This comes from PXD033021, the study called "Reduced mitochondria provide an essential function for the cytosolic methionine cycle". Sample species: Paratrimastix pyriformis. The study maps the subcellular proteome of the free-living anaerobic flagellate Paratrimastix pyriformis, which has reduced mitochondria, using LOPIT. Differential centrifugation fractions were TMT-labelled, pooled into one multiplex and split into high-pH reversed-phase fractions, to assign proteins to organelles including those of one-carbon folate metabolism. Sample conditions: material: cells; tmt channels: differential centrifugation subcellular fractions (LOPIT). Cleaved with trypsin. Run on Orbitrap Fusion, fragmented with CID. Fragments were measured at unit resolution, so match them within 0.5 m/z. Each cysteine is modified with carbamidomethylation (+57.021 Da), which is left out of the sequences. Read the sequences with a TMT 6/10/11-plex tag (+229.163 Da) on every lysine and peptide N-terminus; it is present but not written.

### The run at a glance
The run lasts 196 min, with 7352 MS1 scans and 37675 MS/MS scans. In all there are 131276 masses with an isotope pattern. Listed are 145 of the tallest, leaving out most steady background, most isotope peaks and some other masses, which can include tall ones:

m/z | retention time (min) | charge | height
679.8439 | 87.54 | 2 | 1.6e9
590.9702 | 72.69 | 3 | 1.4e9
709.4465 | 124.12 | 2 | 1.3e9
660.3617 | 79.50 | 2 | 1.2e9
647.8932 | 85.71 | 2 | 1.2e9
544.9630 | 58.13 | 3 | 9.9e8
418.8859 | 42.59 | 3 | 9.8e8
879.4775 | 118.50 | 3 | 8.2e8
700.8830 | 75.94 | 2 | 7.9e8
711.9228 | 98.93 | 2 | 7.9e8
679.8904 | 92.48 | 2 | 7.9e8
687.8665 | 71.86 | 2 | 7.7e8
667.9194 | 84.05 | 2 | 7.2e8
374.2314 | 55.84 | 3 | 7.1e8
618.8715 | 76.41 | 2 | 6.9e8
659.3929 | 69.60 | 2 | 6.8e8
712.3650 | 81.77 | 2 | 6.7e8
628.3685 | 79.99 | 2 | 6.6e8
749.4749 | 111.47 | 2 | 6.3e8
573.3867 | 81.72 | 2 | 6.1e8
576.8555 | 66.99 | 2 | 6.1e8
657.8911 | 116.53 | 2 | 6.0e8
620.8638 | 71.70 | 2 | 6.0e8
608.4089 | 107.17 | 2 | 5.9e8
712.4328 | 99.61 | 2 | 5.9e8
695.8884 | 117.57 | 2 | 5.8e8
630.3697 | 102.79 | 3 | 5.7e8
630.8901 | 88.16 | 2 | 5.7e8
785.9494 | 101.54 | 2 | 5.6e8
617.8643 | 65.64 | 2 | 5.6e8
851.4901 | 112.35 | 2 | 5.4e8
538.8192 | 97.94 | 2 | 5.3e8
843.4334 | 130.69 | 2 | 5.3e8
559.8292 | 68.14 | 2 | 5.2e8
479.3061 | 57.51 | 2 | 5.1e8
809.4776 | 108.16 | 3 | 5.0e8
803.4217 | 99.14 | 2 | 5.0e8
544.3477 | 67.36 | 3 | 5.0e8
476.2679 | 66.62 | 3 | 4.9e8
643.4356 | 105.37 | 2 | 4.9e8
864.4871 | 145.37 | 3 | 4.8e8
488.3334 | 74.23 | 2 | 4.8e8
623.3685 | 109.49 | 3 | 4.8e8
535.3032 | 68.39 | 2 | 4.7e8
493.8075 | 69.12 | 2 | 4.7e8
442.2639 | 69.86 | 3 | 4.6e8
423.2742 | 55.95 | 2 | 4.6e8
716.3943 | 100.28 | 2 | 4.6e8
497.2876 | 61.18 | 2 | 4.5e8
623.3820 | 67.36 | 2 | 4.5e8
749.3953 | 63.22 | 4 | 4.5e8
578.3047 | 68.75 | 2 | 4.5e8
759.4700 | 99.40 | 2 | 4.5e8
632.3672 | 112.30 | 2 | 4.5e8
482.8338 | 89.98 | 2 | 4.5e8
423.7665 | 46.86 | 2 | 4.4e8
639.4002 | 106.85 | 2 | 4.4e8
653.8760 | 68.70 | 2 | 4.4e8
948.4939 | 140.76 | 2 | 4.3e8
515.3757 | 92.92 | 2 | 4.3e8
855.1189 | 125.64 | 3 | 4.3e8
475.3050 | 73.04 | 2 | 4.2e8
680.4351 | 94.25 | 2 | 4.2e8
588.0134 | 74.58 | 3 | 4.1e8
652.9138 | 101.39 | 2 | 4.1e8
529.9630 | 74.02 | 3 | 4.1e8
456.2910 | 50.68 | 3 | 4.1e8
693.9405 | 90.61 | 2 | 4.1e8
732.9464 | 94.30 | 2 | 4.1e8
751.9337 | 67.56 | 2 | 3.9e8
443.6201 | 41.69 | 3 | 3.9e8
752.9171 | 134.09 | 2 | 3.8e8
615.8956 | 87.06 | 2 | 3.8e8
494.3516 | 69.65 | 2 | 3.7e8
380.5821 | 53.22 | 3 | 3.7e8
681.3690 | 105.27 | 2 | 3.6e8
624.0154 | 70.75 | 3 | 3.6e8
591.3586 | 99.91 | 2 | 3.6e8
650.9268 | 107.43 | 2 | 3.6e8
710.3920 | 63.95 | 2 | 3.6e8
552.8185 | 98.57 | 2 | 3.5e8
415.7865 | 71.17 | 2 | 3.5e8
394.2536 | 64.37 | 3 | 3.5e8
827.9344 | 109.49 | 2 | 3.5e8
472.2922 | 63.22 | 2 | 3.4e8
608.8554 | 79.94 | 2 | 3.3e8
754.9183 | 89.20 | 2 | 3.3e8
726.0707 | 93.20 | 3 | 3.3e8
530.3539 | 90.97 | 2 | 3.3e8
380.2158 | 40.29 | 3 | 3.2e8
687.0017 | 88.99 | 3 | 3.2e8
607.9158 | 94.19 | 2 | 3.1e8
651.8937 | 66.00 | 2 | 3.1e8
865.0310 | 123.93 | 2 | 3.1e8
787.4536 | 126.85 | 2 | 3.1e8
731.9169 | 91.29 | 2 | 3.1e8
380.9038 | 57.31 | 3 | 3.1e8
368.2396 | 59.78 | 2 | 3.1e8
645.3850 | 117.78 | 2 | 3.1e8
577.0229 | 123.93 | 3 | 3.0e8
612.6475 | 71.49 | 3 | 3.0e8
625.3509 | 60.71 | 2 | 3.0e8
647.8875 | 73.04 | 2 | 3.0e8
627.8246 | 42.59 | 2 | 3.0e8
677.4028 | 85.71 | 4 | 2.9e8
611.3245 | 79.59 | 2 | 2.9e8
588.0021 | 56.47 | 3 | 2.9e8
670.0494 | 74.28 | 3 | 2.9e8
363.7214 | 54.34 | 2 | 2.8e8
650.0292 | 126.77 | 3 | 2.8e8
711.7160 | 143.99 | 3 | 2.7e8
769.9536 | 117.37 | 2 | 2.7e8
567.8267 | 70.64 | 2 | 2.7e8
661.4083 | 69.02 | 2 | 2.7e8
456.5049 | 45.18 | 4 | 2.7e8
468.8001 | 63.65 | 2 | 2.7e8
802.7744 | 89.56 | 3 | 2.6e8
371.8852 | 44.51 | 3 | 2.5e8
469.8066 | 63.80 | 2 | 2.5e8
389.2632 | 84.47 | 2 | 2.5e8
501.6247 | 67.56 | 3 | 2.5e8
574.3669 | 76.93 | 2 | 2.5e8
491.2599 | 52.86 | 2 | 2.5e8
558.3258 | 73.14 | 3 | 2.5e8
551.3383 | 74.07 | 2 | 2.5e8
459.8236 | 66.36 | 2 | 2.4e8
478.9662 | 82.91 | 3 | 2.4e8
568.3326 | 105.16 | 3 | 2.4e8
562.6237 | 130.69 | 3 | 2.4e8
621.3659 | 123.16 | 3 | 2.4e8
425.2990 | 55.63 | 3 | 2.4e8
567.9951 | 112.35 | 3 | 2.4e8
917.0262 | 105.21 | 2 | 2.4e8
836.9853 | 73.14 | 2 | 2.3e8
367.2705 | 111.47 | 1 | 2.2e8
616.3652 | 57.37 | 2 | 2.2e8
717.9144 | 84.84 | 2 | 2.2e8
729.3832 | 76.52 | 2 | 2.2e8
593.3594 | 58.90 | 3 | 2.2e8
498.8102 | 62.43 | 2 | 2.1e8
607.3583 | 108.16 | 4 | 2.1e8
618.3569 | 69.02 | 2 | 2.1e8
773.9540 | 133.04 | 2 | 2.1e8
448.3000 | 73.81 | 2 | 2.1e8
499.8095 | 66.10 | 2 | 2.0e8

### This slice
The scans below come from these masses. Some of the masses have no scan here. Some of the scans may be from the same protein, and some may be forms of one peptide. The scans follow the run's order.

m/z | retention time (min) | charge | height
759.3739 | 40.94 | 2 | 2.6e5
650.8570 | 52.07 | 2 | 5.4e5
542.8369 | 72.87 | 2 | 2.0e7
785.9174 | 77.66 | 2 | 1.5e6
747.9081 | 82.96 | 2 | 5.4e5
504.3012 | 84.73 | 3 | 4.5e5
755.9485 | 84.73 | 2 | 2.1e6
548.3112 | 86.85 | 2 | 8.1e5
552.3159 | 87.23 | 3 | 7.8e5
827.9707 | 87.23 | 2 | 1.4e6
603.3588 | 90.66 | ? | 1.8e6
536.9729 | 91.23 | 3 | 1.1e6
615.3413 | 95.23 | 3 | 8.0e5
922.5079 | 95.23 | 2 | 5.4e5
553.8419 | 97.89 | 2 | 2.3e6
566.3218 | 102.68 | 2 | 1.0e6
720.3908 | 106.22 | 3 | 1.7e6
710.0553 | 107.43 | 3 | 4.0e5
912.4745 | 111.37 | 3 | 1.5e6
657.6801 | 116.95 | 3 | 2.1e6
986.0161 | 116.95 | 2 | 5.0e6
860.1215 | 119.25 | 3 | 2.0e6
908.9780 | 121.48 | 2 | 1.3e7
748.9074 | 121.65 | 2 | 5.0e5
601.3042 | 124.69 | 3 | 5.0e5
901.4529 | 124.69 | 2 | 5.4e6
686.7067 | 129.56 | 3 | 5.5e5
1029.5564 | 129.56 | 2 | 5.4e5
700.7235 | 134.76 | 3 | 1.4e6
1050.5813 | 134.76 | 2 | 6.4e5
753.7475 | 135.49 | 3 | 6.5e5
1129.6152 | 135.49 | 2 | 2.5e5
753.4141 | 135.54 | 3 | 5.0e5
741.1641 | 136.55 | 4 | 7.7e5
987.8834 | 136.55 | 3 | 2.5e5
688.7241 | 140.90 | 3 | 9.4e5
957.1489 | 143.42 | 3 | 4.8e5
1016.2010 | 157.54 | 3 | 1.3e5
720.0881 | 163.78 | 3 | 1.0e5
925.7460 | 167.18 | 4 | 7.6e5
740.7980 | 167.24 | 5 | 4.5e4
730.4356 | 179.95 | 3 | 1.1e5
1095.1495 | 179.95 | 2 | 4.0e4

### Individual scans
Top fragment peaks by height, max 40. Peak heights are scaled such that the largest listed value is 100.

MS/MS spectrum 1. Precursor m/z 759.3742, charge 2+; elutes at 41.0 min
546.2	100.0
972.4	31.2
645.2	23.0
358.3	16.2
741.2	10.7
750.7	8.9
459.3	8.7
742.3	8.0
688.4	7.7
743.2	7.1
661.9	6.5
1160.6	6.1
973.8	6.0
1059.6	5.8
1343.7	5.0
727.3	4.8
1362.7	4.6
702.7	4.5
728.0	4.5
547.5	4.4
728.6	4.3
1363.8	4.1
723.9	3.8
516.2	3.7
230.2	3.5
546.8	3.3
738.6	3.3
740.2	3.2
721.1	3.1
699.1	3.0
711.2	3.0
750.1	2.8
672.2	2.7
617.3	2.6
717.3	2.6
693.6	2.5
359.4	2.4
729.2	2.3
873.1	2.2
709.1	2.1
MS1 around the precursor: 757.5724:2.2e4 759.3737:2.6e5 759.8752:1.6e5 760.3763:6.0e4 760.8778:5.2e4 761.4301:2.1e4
Assignments: 546.2 y5, 972.4 b7, 645.2 b4, 358.3 b1, 741.2 y7-NH3, 459.3 y4 or b2, 1160.6 y11, 1343.7 b11, 516.2 b3, 617.3 a4, 359.4 b1 M+1
Candidates, best first:
* QTGEDPDSANVR (prob. 0.99)

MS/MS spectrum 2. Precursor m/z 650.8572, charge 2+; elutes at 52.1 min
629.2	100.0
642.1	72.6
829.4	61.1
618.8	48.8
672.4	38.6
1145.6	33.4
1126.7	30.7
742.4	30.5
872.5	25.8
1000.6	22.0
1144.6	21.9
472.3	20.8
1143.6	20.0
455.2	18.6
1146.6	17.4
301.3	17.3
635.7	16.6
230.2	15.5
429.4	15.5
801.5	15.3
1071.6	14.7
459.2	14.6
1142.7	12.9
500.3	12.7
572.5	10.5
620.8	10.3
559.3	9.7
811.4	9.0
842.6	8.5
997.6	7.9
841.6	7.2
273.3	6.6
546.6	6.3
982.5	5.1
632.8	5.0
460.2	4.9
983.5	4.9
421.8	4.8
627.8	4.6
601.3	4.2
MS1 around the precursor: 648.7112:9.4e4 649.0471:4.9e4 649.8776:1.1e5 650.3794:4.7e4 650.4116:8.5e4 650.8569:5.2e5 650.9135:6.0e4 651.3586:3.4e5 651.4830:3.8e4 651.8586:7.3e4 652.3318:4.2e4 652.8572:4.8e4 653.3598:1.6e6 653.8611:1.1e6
Assignments: 629.2 b4, 642.1 p-H2O²⁺, 829.4 b6, 672.4 y6, 1126.7 b9, 742.4 b5, 872.5 y8, 1000.6 y9, 472.3 y4 or a3, 455.2 y4-NH3, 301.3 b1, 429.4 b2, 801.5 y7, 500.3 b3, 559.3 y5, 811.4 b6-H2O, 997.6 b8, 273.3 a1, 982.5 y9-H2O, 601.3 a4
Candidates, best first:
* AQAELSPAER (prob. 0.99)

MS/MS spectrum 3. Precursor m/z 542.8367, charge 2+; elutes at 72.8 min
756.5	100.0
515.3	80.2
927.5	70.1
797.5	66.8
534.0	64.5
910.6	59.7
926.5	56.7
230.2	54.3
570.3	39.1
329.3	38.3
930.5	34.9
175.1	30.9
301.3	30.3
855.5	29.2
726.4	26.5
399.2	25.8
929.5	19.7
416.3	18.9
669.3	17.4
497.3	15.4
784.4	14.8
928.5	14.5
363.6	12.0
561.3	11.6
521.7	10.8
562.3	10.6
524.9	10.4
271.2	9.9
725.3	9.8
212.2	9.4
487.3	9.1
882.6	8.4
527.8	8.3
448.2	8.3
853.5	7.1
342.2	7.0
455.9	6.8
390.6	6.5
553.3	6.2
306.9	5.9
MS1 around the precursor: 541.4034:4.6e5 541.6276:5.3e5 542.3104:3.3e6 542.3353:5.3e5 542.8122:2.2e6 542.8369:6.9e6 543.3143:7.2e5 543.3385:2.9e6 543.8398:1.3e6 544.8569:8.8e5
Assignments: 756.5 y7, 515.3 b3, 797.5 b6, 534.0 p-H2O²⁺, 910.6 b7, 570.3 y5, 329.3 b1, 175.1 y1, 301.3 a1, 726.4 b5, 416.3 b2, 669.3 y6, 497.3 b3-H2O, 271.2 y2-NH3, 487.3 a3, 342.2 y3-NH3, 553.3 y5-NH3
Candidates, best first:
* VSVPNAIR (prob. 0.99)

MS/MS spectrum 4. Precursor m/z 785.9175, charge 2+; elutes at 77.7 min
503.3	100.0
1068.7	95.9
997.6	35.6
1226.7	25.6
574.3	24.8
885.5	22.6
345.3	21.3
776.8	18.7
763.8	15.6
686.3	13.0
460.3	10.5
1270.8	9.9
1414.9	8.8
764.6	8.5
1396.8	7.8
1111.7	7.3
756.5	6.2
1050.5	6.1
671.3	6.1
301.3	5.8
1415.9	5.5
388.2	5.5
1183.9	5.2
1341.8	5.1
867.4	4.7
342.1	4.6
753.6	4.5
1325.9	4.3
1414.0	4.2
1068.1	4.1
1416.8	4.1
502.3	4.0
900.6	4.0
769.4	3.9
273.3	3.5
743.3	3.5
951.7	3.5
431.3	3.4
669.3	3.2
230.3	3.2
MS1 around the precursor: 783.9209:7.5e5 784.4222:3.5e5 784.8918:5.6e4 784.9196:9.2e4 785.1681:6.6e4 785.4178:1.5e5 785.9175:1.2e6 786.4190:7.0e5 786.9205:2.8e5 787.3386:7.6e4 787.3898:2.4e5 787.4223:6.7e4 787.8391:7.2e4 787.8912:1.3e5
Assignments: 503.3 b3, 1068.7 y10, 997.6 y9, 1226.7 b10, 574.3 b4, 885.5 b7, 345.3 y3, 776.8 p-H2O²⁺, 686.3 y6, 460.3 y4, 1270.8 y12, 1396.8 b12, 1111.7 b9, 756.5 a6, 1050.5 y10-H2O, 671.3 b5, 301.3 b1, 388.2 b2, 867.4 b7-H2O, 1325.9 b11, 900.6 y8, 769.4 y7-H2O, 273.3 a1, 669.3 y6-NH3
Candidates, best first:
* ASDAPITPEDVAR (prob. 0.99)

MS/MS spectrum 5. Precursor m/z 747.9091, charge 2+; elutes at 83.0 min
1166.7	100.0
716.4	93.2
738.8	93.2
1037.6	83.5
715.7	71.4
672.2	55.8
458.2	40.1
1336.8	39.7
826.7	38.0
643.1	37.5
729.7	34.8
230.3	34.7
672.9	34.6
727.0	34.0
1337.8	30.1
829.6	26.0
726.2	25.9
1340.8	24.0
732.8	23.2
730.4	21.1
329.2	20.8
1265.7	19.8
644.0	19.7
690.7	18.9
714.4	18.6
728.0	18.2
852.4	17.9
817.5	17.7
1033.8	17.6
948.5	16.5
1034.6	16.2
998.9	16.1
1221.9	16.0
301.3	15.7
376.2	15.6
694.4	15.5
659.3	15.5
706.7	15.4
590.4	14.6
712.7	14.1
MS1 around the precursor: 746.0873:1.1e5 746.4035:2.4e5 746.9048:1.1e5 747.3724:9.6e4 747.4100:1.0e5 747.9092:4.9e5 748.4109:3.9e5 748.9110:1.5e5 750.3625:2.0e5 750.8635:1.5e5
Assignments: 1166.7 y12, 738.8 p-H2O²⁺, 1037.6 y11, 458.2 b2, 643.1 b5, 829.6 b7, 329.2 b1, 644.0 b5 M+1, 714.4 a6, 852.4 y8, 1033.8 b9, 948.5 a8, 1221.9 b11, 301.3 a1
Candidates, best first:
* VEGGAVSFGTSVR (prob. 0.98)

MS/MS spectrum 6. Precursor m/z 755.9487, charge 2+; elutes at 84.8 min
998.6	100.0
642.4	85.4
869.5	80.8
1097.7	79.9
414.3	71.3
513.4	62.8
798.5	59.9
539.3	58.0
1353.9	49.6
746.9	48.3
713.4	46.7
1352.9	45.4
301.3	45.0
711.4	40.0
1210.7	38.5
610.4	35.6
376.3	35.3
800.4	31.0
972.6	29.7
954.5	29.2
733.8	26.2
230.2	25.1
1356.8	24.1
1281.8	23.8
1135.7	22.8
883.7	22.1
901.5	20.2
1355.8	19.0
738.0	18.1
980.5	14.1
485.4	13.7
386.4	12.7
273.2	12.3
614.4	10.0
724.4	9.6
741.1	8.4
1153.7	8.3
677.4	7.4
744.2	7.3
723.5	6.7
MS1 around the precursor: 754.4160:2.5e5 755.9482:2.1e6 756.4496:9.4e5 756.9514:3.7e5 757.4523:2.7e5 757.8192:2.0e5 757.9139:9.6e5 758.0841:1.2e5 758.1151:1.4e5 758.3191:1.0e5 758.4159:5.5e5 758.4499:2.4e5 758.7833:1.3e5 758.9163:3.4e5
Assignments: 998.6 y7, 642.4 b4, 869.5 y6, 1097.7 y8, 414.3 b2, 513.4 b3, 798.5 y5, 539.3 y2, 746.9 p-H2O²⁺, 713.4 b5, 301.3 b1, 711.4 y4, 1210.7 y9, 610.4 y3, 376.3 y1, 800.4 b6, 972.6 b8, 954.5 b8-H2O, 1135.7 b9, 901.5 b7, 980.5 y7-H2O, 485.4 a3, 386.4 a2, 273.2 a1, 614.4 a4
Candidates, best first:
* ALVEASTAYK (prob. 0.99)

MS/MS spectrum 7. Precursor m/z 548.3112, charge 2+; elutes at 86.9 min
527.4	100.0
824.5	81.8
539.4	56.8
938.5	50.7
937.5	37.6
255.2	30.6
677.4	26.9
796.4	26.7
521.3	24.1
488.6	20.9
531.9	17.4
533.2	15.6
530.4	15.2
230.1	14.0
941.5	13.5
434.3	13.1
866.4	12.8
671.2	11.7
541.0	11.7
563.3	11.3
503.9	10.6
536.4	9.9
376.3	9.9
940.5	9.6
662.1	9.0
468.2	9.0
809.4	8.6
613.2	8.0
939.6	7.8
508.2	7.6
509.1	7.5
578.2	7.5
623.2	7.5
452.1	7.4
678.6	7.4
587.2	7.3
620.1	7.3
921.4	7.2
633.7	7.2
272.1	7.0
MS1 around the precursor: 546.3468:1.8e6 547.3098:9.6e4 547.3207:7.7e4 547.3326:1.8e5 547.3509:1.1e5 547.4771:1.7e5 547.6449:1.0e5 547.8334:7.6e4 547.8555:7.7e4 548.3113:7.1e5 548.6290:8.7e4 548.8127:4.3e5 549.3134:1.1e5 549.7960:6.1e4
Assignments: 824.5 b6, 539.4 p-H2O²⁺, 255.2 y2-NH3, 677.4 b5, 796.4 a6, 533.2 b3, 434.3 b2, 563.3 y5, 809.4 y7, 921.4 b7, 272.1 y2
Candidates, best first:
* GFVSGFPR (prob. 0.99)

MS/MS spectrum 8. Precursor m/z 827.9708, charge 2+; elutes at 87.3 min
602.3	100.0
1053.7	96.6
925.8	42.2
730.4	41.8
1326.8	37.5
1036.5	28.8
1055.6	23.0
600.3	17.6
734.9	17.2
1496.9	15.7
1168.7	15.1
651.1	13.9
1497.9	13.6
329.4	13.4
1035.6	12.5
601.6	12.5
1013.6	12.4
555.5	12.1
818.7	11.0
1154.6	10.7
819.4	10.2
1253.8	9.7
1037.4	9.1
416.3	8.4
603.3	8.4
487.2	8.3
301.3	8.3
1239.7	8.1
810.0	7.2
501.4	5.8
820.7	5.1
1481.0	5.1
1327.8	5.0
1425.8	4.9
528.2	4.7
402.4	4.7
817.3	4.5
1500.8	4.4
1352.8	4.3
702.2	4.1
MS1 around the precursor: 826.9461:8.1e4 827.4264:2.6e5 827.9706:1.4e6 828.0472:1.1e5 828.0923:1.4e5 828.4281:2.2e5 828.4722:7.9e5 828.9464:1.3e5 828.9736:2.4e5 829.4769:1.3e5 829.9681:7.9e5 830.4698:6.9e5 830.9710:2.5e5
Assignments: 602.3 b4, 1053.7 y9, 925.8 y8, 730.4 b5, 1326.8 y12, 1036.5 y9-NH3, 1055.6 b8, 600.3 y5, 1168.7 y10, 329.4 b1, 1035.6 y9-H2O, 1154.6 b9, 819.4 p-H2O²⁺, 1253.8 b10, 1037.4 y9-NH3 M+1, 416.3 b2, 603.3 b4 M+1, 487.2 b3, 301.3 a1, 1239.7 y11, 501.4 y4, 1481.0 b12, 1327.8 y12 M+1, 402.4 y3, 1352.8 b11, 702.2 a5
Candidates, best first:
* VSADQPVEVVVQR (prob. 0.99)

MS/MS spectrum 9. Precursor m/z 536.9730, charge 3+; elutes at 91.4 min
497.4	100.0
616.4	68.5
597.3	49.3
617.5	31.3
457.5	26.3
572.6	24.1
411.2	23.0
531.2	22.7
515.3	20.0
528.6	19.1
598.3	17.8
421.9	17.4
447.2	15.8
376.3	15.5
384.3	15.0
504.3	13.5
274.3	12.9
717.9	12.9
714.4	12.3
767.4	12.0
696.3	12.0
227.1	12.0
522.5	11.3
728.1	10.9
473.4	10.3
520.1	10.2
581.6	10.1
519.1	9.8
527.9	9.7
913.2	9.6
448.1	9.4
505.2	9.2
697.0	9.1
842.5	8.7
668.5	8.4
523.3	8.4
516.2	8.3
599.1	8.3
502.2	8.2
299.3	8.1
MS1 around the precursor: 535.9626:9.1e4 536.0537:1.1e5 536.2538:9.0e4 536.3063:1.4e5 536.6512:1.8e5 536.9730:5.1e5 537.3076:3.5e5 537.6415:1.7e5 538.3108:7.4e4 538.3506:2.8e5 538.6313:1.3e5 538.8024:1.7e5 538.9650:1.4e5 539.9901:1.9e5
Assignments: 497.4 y8²⁺, 616.4 b4, 597.3 y4, 617.5 b4 M+1, 457.5 b7²⁺, 411.2 y3, 531.2 p-H2O³⁺, 515.3 b3, 421.9 b6²⁺, 384.3 y6²⁺, 274.3 y2, 717.9 b11²⁺, 767.4 y6, 696.3 y5, 842.5 b6, 668.5 b10²⁺, 516.2 b3 M+1, 299.3 y4²⁺
Candidates, best first:
* ATLTPEAVWHVR (prob. 0.99)

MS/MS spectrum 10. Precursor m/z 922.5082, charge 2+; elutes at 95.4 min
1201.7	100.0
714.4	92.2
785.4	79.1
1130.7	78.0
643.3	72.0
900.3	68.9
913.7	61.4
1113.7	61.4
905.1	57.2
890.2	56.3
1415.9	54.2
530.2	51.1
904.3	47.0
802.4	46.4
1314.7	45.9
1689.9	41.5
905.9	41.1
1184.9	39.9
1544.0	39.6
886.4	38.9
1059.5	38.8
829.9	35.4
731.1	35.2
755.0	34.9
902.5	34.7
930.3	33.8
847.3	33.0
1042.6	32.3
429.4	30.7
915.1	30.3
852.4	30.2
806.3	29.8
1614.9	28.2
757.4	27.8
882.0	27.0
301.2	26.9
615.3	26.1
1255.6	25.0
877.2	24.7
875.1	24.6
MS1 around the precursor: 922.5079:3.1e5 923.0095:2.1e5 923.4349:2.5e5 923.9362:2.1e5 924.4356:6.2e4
Assignments: 1201.7 y12, 714.4 b5, 785.4 b6, 1130.7 y11, 643.3 b4, 913.7 p-H2O²⁺, 1113.7 b9, 1415.9 y14, 530.2 b3 or y10²⁺, 802.4 y8, 1314.7 y13, 1544.0 y15, 1059.5 y10, 930.3 y9, 1042.6 b8, 429.4 b2, 757.4 a6, 301.2 b1, 615.3 a4, 1255.6 b11
Candidates, best first:
* AQTLAAEQAAATEALR (prob. 0.99)

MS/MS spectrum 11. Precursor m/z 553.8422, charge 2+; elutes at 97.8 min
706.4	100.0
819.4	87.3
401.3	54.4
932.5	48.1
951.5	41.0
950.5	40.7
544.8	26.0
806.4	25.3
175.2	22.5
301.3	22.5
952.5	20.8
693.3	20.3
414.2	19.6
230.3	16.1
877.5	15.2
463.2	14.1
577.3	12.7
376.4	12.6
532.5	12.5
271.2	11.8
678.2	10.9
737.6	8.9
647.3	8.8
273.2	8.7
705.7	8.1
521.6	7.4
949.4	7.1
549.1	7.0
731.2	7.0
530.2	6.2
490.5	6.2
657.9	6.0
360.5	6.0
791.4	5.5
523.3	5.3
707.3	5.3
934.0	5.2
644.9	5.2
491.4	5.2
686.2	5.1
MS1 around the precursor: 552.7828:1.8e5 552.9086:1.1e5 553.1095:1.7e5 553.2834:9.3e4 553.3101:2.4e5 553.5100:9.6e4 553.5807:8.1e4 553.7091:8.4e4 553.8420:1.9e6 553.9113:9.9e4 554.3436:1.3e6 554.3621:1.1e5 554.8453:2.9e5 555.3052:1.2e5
Assignments: 706.4 b4, 819.4 b5, 401.3 y3, 932.5 b6, 544.8 p-H2O²⁺, 806.4 y6, 175.2 y1, 301.3 b1, 693.3 y5, 414.2 b2, 577.3 b3, 271.2 y2-NH3, 273.2 a1, 530.2 y4, 791.4 a5, 707.3 b4 M+1
Candidates, best first:
* AIYEIIR (prob. 0.80)
* ALYELLR (prob. 0.20)
I/L variants: identical fragment masses.

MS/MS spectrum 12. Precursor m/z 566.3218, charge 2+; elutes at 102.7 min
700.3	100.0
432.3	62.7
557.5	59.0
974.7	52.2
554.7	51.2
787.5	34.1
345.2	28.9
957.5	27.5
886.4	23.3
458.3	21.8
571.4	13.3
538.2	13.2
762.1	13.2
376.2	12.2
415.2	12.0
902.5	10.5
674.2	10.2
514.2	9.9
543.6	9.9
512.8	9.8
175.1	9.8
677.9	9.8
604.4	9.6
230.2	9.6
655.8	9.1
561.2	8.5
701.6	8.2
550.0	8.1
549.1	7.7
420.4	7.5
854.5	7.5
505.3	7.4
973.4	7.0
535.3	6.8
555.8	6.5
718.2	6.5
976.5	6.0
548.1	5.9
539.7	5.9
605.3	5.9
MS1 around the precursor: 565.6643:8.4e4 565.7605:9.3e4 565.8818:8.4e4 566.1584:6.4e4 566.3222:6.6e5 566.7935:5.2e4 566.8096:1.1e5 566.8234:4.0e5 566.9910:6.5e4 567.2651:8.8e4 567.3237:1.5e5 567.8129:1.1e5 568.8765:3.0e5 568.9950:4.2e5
Assignments: 700.3 b4, 432.3 y3, 557.5 p-H2O²⁺, 787.5 y6, 345.2 b1, 957.5 b6, 886.4 b5, 458.3 b2, 571.4 b3, 415.2 y3-NH3, 175.1 y1, 561.2 y4
Candidates, best first:
* DLIEWAR (prob. 0.99)

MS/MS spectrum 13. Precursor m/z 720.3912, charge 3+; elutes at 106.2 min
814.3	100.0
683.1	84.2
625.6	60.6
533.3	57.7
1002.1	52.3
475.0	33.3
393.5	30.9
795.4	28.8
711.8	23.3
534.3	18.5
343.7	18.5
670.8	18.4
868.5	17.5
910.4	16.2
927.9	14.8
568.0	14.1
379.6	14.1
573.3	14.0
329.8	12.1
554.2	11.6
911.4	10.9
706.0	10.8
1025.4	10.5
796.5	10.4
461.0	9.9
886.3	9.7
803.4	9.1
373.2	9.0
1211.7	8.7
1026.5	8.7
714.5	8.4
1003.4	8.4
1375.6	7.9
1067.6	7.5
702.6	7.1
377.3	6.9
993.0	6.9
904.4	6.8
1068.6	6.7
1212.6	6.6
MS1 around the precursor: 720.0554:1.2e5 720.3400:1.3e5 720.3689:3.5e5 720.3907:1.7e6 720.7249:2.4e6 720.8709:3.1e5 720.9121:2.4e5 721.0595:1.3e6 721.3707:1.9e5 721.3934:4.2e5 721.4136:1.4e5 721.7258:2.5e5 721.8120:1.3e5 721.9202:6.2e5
Assignments: 814.3 b9²⁺, 683.1 b7²⁺, 625.6 b6²⁺, 533.3 y5, 475.0 b4²⁺, 393.5 b3²⁺, 795.4 y7, 534.3 y5 M+1, 343.7 b2²⁺, 910.4 y8, 927.9 b12-H2O²⁺ or b12-NH3²⁺, 568.0 b5²⁺, 911.4 y8 M+1, 1025.4 y9, 796.5 y7 M+1, 886.3 b11²⁺, 1211.7 y10, 1026.5 y9 M+1, 714.5 p-H2O³⁺, 993.0 b13²⁺, 1212.6 y10 M+1
Candidates, best first:
* KVVYWDDFDGSTIR (prob. 0.99)

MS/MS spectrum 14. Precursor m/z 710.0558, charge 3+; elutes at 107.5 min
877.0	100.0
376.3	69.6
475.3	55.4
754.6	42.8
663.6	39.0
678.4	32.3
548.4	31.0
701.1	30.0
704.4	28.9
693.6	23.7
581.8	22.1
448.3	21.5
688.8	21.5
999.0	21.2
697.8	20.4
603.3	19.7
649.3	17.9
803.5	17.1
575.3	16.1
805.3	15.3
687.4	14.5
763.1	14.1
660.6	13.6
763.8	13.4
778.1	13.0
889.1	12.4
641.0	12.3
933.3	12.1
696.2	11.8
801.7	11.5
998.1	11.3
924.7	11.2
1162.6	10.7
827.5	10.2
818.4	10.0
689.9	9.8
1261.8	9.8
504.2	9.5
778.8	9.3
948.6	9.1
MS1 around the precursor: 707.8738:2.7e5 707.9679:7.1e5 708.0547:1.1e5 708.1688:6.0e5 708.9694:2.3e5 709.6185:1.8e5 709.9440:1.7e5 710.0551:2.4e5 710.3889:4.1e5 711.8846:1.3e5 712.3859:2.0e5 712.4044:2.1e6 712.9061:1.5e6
Assignments: 877.0 b14²⁺, 376.3 y1, 475.3 y2, 754.6 b12-H2O²⁺, 663.6 b10²⁺, 704.4 y4, 581.8 b9²⁺, 448.3 b2, 603.3 y3, 803.5 y5, 805.3 b5, 687.4 y4-NH3, 763.8 b12²⁺, 933.3 b6, 1162.6 b9, 827.5 b13²⁺, 818.4 b13-H2O²⁺, 948.6 y6-H2O
Candidates, best first:
* AFPPYQGDGYVTQVK (prob. 0.99)

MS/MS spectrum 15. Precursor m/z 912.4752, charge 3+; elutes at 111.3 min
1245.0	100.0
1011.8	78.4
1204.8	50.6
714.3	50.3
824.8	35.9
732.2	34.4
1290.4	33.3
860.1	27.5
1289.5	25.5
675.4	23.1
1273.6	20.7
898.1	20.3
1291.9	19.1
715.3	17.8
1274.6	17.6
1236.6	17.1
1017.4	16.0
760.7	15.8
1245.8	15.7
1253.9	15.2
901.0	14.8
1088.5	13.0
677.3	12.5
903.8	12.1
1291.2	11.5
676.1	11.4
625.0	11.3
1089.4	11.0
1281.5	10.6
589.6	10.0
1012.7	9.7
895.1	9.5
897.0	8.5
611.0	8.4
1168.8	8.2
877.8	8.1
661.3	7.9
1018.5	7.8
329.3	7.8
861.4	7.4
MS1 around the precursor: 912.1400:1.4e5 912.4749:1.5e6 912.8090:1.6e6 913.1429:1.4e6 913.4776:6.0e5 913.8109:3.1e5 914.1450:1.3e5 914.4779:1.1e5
Assignments: no assignments
Candidates, best first: none found

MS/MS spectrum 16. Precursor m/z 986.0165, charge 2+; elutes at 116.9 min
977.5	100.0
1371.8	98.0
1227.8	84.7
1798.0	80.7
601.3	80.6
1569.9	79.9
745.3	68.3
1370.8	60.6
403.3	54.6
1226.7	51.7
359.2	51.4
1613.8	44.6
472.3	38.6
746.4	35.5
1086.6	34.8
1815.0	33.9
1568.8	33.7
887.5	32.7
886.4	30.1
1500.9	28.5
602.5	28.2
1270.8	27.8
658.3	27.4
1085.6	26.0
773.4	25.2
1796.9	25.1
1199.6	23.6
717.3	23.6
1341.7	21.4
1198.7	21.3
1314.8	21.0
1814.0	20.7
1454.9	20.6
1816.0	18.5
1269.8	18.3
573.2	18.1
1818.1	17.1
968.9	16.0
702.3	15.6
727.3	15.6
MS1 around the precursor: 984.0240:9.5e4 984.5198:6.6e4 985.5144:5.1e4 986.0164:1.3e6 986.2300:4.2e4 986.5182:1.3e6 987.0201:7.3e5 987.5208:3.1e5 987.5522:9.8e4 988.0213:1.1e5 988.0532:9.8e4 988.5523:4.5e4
Assignments: 601.3 b3, 745.3 b5, 1370.8 y13, 403.3 y3, 1226.7 y11, 359.2 b1, 472.3 b2, 746.4 b5 M+1, 1568.8 b13, 886.4 y8, 602.5 b3 M+1, 658.3 b4, 1085.6 b8, 773.4 y7, 1796.9 b15, 717.3 a5, 1198.7 b9, 1269.8 b10, 573.2 a3, 702.3 y6, 727.3 b5-H2O
Candidates, best first:
* ELEGSPNELAALDIDR (prob. 0.99)

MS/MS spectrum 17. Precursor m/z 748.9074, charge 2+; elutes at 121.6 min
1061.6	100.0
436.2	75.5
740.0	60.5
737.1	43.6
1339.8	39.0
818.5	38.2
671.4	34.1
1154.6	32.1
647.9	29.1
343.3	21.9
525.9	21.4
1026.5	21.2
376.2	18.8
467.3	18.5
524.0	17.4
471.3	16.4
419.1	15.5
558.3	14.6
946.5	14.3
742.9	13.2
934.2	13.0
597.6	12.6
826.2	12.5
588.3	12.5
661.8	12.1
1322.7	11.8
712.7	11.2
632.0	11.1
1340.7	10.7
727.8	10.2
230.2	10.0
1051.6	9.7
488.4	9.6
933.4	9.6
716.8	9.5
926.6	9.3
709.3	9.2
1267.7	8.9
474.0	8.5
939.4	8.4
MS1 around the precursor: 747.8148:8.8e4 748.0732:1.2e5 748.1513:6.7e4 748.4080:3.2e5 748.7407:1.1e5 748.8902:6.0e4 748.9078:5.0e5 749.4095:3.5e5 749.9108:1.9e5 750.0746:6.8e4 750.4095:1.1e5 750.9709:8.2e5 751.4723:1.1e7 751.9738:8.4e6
Assignments: 1061.6 b7, 436.2 y3, 740.0 p-H2O²⁺, 818.5 b5, 671.4 b4, 1154.6 y9, 343.3 b1, 1026.5 y8, 471.3 b2, 419.1 y3-NH3, 558.3 b3, 946.5 b6, 1322.7 b9, 939.4 y7
Candidates, best first:
* LQSLFQDNFR (prob. 0.99)

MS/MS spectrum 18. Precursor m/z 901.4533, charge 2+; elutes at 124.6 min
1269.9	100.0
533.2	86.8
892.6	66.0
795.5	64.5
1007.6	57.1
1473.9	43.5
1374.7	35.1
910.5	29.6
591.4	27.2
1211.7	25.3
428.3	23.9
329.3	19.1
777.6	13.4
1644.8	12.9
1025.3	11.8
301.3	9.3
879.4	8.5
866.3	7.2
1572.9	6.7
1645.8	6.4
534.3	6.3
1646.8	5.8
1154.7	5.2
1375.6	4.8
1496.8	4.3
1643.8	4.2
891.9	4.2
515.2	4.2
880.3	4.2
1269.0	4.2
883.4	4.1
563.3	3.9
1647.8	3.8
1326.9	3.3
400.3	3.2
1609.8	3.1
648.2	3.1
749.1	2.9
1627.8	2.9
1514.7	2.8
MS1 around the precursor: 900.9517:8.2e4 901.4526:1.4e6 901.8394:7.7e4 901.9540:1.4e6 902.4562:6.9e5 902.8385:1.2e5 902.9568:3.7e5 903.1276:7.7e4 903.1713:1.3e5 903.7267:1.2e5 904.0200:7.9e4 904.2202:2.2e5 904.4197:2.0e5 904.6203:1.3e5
Relative to scan 13, this peptide measures about 357.26 Da lighter. The peaks in common include scan 13's y5, y7, y8, y9 and y10.
Assignments: 1269.9 b8, 533.2 y5, 795.5 y7, 1007.6 b6, 1473.9 y12, 1374.7 y11, 910.5 y8, 591.4 b3, 1211.7 y10, 428.3 b2, 329.3 b1, 777.6 b4, 1025.3 y9, 301.3 a1, 534.3 y5 M+1, 1154.7 b7, 1375.6 y11 M+1, 1496.8 b11-H2O, 563.3 a3, 1326.9 b9, 400.3 a2, 1609.8 b12-H2O, 1627.8 b12, 1514.7 b11
Candidates, best first:
* VVYWDDFDGSTIR (prob. 0.99)

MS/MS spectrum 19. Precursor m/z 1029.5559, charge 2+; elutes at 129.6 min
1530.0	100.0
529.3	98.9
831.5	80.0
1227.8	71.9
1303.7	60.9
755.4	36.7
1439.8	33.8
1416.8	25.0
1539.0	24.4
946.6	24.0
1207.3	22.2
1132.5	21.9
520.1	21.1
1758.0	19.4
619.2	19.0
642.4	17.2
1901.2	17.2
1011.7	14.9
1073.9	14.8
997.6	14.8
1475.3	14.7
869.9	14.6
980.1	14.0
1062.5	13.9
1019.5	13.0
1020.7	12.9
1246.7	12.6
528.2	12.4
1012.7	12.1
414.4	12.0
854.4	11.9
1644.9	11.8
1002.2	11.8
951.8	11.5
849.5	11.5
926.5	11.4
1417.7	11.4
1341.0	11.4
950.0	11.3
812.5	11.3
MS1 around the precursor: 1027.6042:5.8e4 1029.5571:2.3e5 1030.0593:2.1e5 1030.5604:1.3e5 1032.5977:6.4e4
Assignments: 1530.0 y16, 529.3 b3, 831.5 y9, 1227.8 b10, 1303.7 y14, 755.4 b5, 1439.8 b12, 1416.8 y15, 1539.0 b13, 946.6 y10, 1132.5 y12, 520.1 y6, 1758.0 y18, 619.2 y7, 642.4 b4, 1246.7 y13, 414.4 b2, 1644.9 y17, 926.5 b7, 1417.7 y15 M+1, 1341.0 b11, 812.5 b6
Candidates, best first:
* AIDLLGNGEDLVVGSGSGR (prob. 0.99)

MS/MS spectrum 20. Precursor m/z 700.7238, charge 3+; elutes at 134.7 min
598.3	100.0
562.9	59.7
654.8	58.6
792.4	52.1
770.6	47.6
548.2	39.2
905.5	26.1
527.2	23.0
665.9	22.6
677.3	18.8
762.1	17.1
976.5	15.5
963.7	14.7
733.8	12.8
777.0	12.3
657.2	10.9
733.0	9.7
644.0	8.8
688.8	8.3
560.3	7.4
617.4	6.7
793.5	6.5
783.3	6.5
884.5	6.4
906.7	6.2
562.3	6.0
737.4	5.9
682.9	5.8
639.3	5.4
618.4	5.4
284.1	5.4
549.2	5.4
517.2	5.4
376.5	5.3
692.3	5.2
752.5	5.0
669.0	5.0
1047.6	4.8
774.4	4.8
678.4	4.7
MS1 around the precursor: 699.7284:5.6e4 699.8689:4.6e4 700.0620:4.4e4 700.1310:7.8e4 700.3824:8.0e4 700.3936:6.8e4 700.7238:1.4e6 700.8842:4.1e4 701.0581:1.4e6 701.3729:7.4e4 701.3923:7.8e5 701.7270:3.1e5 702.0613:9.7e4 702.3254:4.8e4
Assignments: 598.3 b11²⁺, 562.9 b10²⁺, 654.8 b12²⁺, 792.4 y6, 770.6 b6, 548.2 y4, 905.5 y7, 527.2 b9²⁺, 665.9 y12²⁺, 677.3 y5, 976.5 y8, 963.7 b17²⁺, 777.0 b14²⁺, 617.4 y11²⁺, 793.5 y6 M+1, 639.3 b5-H2O, 549.2 y4 M+1, 752.5 b6-H2O, 1047.6 y9, 774.4 y6-H2O, 678.4 y5 M+1
Candidates, best first:
* ALAATLPDAAALDEPYLR (prob. 0.99)

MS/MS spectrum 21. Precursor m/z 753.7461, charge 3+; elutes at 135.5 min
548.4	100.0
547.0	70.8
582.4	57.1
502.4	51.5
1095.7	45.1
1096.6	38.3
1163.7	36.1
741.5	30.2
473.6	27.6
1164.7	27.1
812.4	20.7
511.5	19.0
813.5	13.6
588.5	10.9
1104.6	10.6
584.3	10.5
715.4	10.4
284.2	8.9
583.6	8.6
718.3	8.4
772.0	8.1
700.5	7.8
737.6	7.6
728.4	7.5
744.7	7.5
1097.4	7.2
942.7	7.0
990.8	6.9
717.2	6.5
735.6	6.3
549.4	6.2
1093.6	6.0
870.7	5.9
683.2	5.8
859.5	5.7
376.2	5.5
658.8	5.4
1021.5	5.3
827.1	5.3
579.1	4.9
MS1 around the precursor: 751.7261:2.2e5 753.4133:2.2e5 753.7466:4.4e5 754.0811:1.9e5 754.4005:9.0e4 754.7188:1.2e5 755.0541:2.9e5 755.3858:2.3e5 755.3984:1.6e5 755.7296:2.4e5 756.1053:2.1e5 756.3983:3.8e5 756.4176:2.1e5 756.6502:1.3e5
Assignments: 548.4 y11²⁺, 547.0 b8²⁺, 582.4 b9²⁺, 1095.7 y11, 1096.6 y11 M+1, 1163.7 b9, 1164.7 b9 M+1, 812.4 y8, 511.5 b7²⁺, 813.5 y8 M+1, 584.3 y12²⁺, 715.4 y7, 700.5 b4, 870.7 b15-H2O²⁺, 1021.5 b7
Candidates, best first:
* LELDYTGAAPGEPTLGGLVR selected as M+1 (prob. 0.90)

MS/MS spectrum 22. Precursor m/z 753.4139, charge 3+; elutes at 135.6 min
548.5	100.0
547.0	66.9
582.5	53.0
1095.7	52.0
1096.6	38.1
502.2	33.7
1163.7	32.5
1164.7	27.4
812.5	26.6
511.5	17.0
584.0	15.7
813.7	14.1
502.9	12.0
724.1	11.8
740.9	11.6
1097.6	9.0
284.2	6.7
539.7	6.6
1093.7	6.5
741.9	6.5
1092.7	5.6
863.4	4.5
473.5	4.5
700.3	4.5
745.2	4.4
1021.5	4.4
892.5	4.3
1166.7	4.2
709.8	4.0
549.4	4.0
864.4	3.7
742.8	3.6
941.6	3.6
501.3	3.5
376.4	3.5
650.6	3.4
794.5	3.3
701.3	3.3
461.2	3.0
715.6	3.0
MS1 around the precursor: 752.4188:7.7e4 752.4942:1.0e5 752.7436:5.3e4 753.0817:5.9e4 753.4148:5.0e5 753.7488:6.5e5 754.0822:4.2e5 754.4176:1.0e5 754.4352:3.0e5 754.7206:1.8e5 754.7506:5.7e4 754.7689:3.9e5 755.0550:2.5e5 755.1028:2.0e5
Assignments: 548.5 y11²⁺, 547.0 b8²⁺, 582.5 b9²⁺, 1095.7 y11, 1096.6 y11 M+1, 1163.7 b9, 1164.7 b9 M+1, 812.5 y8, 511.5 b7²⁺, 584.0 y12²⁺, 724.1 b12²⁺, 1092.7 b8, 863.4 b5, 700.3 b4, 1021.5 b7, 1166.7 y12, 941.6 y9, 501.3 y5, 794.5 y8-H2O, 715.6 y7
Candidates, best first:
* LELDYTGAAPGEPTLGGLVR (prob. 0.90)

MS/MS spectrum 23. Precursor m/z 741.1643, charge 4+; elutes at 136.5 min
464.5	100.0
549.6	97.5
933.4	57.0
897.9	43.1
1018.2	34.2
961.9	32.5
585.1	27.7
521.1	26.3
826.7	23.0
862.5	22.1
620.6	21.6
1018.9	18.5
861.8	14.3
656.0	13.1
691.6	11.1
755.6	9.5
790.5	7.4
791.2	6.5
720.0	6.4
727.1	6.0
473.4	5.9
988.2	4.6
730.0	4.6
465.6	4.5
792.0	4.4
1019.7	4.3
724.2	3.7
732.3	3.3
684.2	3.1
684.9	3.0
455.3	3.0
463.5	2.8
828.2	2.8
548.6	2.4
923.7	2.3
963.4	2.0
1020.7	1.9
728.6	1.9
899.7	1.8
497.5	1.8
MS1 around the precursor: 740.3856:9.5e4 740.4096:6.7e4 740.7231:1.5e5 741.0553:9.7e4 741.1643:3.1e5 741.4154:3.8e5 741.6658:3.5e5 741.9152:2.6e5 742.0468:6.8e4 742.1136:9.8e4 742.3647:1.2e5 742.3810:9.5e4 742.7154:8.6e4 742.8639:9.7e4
Assignments: 464.5 y4²⁺, 549.6 y6²⁺, 933.4 b17²⁺, 897.9 b16²⁺ or y15²⁺, 1018.2 b19²⁺, 961.9 b18²⁺, 585.1 y7²⁺, 521.1 y5²⁺, 826.7 b14²⁺, 620.6 y8²⁺, 861.8 b15²⁺, 656.0 y9²⁺, 691.6 y10²⁺, 755.6 b12²⁺, 720.0 b11²⁺, 727.1 y11²⁺, 473.4 y2
Candidates, best first:
* QSDFMTIDEAAAAAAAAGIPKPK (prob. 0.90)

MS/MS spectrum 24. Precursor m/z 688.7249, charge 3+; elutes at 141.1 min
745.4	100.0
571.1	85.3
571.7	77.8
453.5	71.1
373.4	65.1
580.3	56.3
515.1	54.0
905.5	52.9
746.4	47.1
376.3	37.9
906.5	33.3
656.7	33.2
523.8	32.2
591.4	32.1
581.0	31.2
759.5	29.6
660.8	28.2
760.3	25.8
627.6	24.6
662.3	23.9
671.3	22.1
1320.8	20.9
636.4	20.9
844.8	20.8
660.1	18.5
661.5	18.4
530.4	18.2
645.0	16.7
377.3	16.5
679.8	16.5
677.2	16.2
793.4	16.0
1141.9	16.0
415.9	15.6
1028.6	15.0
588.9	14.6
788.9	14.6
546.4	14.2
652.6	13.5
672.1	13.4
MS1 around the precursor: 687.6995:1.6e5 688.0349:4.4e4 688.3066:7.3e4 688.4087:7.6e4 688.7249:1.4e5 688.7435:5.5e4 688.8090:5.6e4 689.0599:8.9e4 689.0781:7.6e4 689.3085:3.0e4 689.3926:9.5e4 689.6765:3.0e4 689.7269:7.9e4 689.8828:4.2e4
Assignments: 745.4 y5, 453.5 y6²⁺, 373.4 y5²⁺, 580.3 b9²⁺, 515.1 b8-H2O²⁺, 905.5 y6, 746.4 y5 M+1, 376.3 y1, 906.5 y6 M+1, 523.8 b8²⁺, 591.4 y3, 759.5 b5, 660.8 b10²⁺, 844.8 b14²⁺, 415.9 b6²⁺, 1028.6 b8-H2O
Candidates, best first:
* VLAFVAESICPGSQK (prob. 0.90)

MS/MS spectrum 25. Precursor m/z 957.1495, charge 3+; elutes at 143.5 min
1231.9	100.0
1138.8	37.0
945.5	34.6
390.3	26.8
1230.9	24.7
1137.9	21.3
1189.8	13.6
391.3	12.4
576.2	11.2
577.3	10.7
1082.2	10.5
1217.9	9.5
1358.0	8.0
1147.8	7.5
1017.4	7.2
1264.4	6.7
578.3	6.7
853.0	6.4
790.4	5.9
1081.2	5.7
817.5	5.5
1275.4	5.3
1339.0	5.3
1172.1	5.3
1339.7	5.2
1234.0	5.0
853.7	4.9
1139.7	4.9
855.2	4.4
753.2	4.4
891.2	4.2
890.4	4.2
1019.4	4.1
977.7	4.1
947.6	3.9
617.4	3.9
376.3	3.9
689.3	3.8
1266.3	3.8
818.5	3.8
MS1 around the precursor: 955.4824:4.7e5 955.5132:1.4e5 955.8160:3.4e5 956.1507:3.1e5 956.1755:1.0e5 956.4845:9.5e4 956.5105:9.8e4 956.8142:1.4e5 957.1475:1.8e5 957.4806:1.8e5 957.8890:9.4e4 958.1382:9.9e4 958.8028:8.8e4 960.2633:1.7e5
Assignments: 790.4 b12²⁺, 817.5 y5, 890.4 b14²⁺, 977.7 y6, 617.4 y3, 376.3 y1
Candidates, best first:
* TYSNYTESYAAVEALCAELQK (prob. 0.90)

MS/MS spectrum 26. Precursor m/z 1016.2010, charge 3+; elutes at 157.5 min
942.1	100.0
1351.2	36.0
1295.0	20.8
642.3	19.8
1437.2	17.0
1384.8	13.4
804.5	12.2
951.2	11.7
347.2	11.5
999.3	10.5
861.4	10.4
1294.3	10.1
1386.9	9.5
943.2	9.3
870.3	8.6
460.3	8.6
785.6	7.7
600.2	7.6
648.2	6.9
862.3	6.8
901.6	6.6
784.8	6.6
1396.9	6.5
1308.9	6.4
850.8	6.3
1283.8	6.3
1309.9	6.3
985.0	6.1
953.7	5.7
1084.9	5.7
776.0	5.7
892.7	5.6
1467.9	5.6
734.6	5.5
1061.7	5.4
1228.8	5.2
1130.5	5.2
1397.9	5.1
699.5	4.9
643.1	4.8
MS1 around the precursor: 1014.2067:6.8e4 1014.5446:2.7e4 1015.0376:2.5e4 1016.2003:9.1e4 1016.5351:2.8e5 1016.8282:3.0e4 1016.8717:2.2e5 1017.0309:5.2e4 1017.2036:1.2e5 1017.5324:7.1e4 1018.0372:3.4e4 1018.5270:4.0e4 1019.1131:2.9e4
Assignments: 1437.2 b26²⁺, 804.5 b15-H2O²⁺, 347.2 y3, 861.4 y7 or b16-H2O²⁺, 1294.3 b23²⁺, 870.3 b16²⁺, 460.3 y4, 600.2 b4, 1396.9 b12, 1308.9 y11, 1283.8 b11, 1309.9 y11 M+1, 1084.9 b20-H2O²⁺, 776.0 b14-H2O²⁺, 1467.9 b13, 734.6 b13²⁺, 1061.7 y9, 1228.8 b22-H2O²⁺, 1130.5 y10-H2O, 1397.9 b12 M+1
Candidates, best first:
* VAAEPSNASNLLATGLCSSICQIIATR (prob. 0.90)

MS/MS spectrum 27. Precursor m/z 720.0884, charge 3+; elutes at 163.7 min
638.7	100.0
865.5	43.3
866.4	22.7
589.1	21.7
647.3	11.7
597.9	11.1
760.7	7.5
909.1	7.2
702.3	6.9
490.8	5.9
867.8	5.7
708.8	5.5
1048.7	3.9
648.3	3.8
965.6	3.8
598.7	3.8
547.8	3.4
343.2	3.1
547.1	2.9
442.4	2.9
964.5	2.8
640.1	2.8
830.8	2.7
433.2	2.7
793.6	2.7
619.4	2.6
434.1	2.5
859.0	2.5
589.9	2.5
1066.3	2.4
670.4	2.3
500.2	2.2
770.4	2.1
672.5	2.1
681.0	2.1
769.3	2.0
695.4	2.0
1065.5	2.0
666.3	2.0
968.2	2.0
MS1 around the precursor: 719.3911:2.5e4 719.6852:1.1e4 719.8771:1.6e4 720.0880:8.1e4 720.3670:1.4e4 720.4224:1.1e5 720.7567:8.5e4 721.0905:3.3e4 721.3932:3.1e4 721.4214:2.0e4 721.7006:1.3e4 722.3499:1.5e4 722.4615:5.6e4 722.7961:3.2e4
Assignments: 638.7 b11-H2O²⁺, 865.5 y7, 866.4 y7 M+1, 589.1 b10-H2O²⁺, 647.3 b11²⁺, 597.9 b10²⁺, 760.7 y13²⁺, 343.2 y3, 442.4 y4, 964.5 y8, 859.0 b14²⁺, 1065.5 y9
Candidates, best first:
* APGLAEVLLTVPYYVPAR (prob. 0.90)

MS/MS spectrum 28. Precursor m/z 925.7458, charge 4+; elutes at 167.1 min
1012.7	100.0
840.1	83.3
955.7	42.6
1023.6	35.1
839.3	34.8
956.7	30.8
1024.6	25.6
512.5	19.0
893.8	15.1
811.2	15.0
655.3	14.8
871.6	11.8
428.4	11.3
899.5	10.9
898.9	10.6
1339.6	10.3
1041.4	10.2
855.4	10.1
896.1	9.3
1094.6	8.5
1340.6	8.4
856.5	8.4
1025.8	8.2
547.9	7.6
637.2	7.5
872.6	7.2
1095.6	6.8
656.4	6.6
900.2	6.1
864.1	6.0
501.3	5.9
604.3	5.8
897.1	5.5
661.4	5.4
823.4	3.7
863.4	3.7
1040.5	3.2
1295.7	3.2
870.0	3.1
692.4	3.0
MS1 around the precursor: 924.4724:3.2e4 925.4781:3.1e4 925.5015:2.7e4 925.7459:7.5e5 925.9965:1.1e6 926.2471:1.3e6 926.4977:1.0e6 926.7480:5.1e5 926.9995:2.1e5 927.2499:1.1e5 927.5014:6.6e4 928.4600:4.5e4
Assignments: 955.7 b17²⁺, 1023.6 y11, 839.3 y18²⁺, 1024.6 y11 M+1, 512.5 y11²⁺, 811.2 y17²⁺, 871.6 b6, 428.4 y9²⁺, 1339.6 b25²⁺, 855.4 y9, 896.1 y19²⁺, 1094.6 y12, 547.9 y12²⁺, 872.6 b6 M+1, 501.3 y5, 661.4 b4, 1040.5 b19²⁺
Candidates, best first:
* FNIGPIGPSAQADLDAILGPQTSLAPAPAADAPASR (prob. 0.90)

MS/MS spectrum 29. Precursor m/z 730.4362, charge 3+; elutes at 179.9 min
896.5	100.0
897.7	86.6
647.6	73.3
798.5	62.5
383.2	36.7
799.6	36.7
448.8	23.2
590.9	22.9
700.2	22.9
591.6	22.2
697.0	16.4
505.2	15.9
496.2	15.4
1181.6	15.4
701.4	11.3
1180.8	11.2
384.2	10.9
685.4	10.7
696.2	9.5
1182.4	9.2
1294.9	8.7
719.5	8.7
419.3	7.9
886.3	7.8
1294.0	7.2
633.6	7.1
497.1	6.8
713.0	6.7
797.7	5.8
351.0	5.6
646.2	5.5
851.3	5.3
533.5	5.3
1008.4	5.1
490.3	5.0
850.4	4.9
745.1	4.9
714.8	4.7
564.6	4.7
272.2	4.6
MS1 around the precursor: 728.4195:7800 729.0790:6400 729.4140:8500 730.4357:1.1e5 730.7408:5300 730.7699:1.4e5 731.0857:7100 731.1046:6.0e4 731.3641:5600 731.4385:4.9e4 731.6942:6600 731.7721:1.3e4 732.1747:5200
Assignments: 896.5 y8, 647.6 b10²⁺, 798.5 b5, 590.9 b9²⁺, 700.2 y6, 591.6 y11²⁺, 505.2 y9²⁺ or b7²⁺, 1181.6 y11, 1180.8 b9, 685.4 b4, 696.2 b11²⁺ or y13²⁺, 1182.4 y11 M+1, 1294.9 y12, 419.3 y3, 886.3 b15²⁺, 1294.0 b10, 351.0 y6²⁺, 533.5 b8²⁺, 490.3 y4, 850.4 b14²⁺, 272.2 y2
Candidates, best first:
* IDVQLPLGDLPVPLAFPR (prob. 0.99)

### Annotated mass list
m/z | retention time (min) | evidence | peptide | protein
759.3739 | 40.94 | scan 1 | QTGEDPDSANVR | U4/U6.U5 tri-snRNP-associated protein 1 (A0ABQ8UGU2)
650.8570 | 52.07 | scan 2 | AQAELSPAER | ARM repeat N-terminal plant domain-containing protein (A0ABQ8UVK8)
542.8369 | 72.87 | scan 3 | VSVPNAIR | Alpha-soluble NSF attachment protein (A0ABQ8UKZ0)
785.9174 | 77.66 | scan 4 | ASDAPITPEDVAR | Ubiquitin-activating enzyme E1 1 (A0ABQ8UUX3)
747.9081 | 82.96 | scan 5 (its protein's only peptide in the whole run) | VEGGAVSFGTSVR | Protein kinase domain-containing protein (A0ABQ8UIZ3) (rests on one peptide)
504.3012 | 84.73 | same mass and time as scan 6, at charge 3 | ALVEASTAYK | Alpha-soluble NSF attachment protein (A0ABQ8UKZ0)
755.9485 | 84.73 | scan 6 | ALVEASTAYK | Alpha-soluble NSF attachment protein (A0ABQ8UKZ0)
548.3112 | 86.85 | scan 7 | GFVSGFPR | Exoskeleton protein RP43 (A0ABQ8UP16)
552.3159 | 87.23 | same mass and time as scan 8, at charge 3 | VSADQPVEVVVQR | Exoskeleton protein RP43 (A0ABQ8UP16)
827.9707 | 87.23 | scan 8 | VSADQPVEVVVQR | Exoskeleton protein RP43 (A0ABQ8UP16)
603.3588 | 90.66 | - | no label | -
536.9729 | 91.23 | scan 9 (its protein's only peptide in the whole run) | ATLTPEAVWHVR | Uncharacterized protein (A0ABQ8U6G0) (rests on one peptide)
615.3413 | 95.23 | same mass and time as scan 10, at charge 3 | AQTLAAEQAAATEALR | U4/U6.U5 tri-snRNP-associated protein 1 (A0ABQ8UGU2)
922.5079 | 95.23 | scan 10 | AQTLAAEQAAATEALR | U4/U6.U5 tri-snRNP-associated protein 1 (A0ABQ8UGU2)
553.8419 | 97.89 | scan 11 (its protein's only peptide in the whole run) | AIYEIIR (I or L uncertain) | Cwf18 pre-mRNA splicing factor (A0ABQ8UQ91) (rests on one peptide)
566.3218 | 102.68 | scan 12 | DLIEWAR | Uncharacterized protein (A0ABQ8UQD2)
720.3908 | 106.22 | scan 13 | KVVYWDDFDGSTIR | Cilia- and flagella-associated protein 52 (A0ABQ8UDE3)
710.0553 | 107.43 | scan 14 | AFPPYQGDGYVTQVK | Ubiquitin-activating enzyme E1 1 (A0ABQ8UUX3)
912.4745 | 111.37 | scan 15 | no label | -
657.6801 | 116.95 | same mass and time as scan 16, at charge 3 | ELEGSPNELAALDIDR | Cilia- and flagella-associated protein 52 (A0ABQ8UDE3)
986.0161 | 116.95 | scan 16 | ELEGSPNELAALDIDR | Cilia- and flagella-associated protein 52 (A0ABQ8UDE3)
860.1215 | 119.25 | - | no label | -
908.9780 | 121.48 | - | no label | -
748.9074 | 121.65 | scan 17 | LQSLFQDNFR | Uncharacterized protein (A0ABQ8UQD2)
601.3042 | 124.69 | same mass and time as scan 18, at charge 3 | VVYWDDFDGSTIR | Cilia- and flagella-associated protein 52 (A0ABQ8UDE3)
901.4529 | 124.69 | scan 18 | VVYWDDFDGSTIR | Cilia- and flagella-associated protein 52 (A0ABQ8UDE3)
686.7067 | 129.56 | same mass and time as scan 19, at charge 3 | AIDLLGNGEDLVVGSGSGR | Cilia- and flagella-associated protein 52 (A0ABQ8UDE3)
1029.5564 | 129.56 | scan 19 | AIDLLGNGEDLVVGSGSGR | Cilia- and flagella-associated protein 52 (A0ABQ8UDE3)
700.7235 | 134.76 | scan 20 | ALAATLPDAAALDEPYLR | Ubiquitin-activating enzyme E1 1 (A0ABQ8UUX3)
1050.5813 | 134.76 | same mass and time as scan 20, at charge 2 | ALAATLPDAAALDEPYLR | Ubiquitin-activating enzyme E1 1 (A0ABQ8UUX3)
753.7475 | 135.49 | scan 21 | LELDYTGAAPGEPTLGGLVR selected as M+1 | Ubiquitin-activating enzyme E1 1 (A0ABQ8UUX3)
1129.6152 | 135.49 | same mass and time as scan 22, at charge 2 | LELDYTGAAPGEPTLGGLVR | Ubiquitin-activating enzyme E1 1 (A0ABQ8UUX3)
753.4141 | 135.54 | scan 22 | LELDYTGAAPGEPTLGGLVR | Ubiquitin-activating enzyme E1 1 (A0ABQ8UUX3)
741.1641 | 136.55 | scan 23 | QSDFMTIDEAAAAAAAAGIPKPK | U4/U6.U5 tri-snRNP-associated protein 1 (A0ABQ8UGU2)
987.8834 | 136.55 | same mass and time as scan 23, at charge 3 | QSDFMTIDEAAAAAAAAGIPKPK | U4/U6.U5 tri-snRNP-associated protein 1 (A0ABQ8UGU2)
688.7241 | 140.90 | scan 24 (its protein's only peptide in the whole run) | VLAFVAESICPGSQK | Uncharacterized protein (A0ABQ8UN17) (rests on one peptide)
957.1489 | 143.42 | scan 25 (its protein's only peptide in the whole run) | TYSNYTESYAAVEALCAELQK | DH domain-containing protein (A0ABQ8UN58) (rests on one peptide)
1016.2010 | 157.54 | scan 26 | VAAEPSNASNLLATGLCSSICQIIATR | ARM repeat N-terminal plant domain-containing protein (A0ABQ8UVK8)
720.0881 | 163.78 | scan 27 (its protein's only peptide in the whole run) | APGLAEVLLTVPYYVPAR | C2H2-type domain-containing protein (A0ABQ8UK76) (rests on one peptide)
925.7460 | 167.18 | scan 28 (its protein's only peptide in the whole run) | FNIGPIGPSAQADLDAILGPQTSLAPAPAADAPASR | Hydroxylamine reductase (A0ABQ8UW65) (rests on one peptide)
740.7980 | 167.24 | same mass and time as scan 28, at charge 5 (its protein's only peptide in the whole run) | FNIGPIGPSAQADLDAILGPQTSLAPAPAADAPASR | Hydroxylamine reductase (A0ABQ8UW65) (rests on one peptide)
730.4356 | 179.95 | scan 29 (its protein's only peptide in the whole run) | IDVQLPLGDLPVPLAFPR | Alpha/beta-Hydrolases superfamily protein (A0ABQ8V178) (rests on one peptide)
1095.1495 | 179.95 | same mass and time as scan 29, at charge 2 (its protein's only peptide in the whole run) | IDVQLPLGDLPVPLAFPR | Alpha/beta-Hydrolases superfamily protein (A0ABQ8V178) (rests on one peptide)

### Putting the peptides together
- Scans 1, 10 and 23: 3 peptides of U4/U6.U5 tri-snRNP-associated protein 1 (PAPYR_5853, A0ABQ8UGU2). These scans cover residues 65-76, 329-351 and 431-446 of its 796 residues.
- Scans 2 and 26: 2 peptides of ARM repeat N-terminal plant domain-containing protein (PAPYR_142, A0ABQ8UVK8). These scans cover residues 43-69 and 717-726 of its 885 residues.
- Scans 3 and 6: 2 peptides of Alpha-soluble NSF attachment protein (PAPYR_4886, A0ABQ8UKZ0). These scans cover residues 72-81 and 83-90 of its 283 residues.
- Scans 4, 14, 20, 21 and 22: 4 peptides of Ubiquitin-activating enzyme E1 1 (PAPYR_3168, A0ABQ8UUX3). These scans cover residues 107-119, 247-261, 329-346 and 850-869 of its 1113 residues.
- Scans 7 and 8: 2 peptides of Exoskeleton protein RP43 (PAPYR_3581, A0ABQ8UP16). These scans cover residues 1879-1886 and 2843-2855 of its 3550 residues.
- Scans 12 and 17: 2 peptides of Uncharacterized protein (PAPYR_2490, A0ABQ8UQD2). These scans cover residues 246-252 and 377-386 of its 476 residues.
- Scans 13, 16, 18 and 19: 4 peptides of Cilia- and flagella-associated protein 52 (PAPYR_7297, A0ABQ8UDE3). These scans cover residues 252-270 and 615-644 of its 788 residues.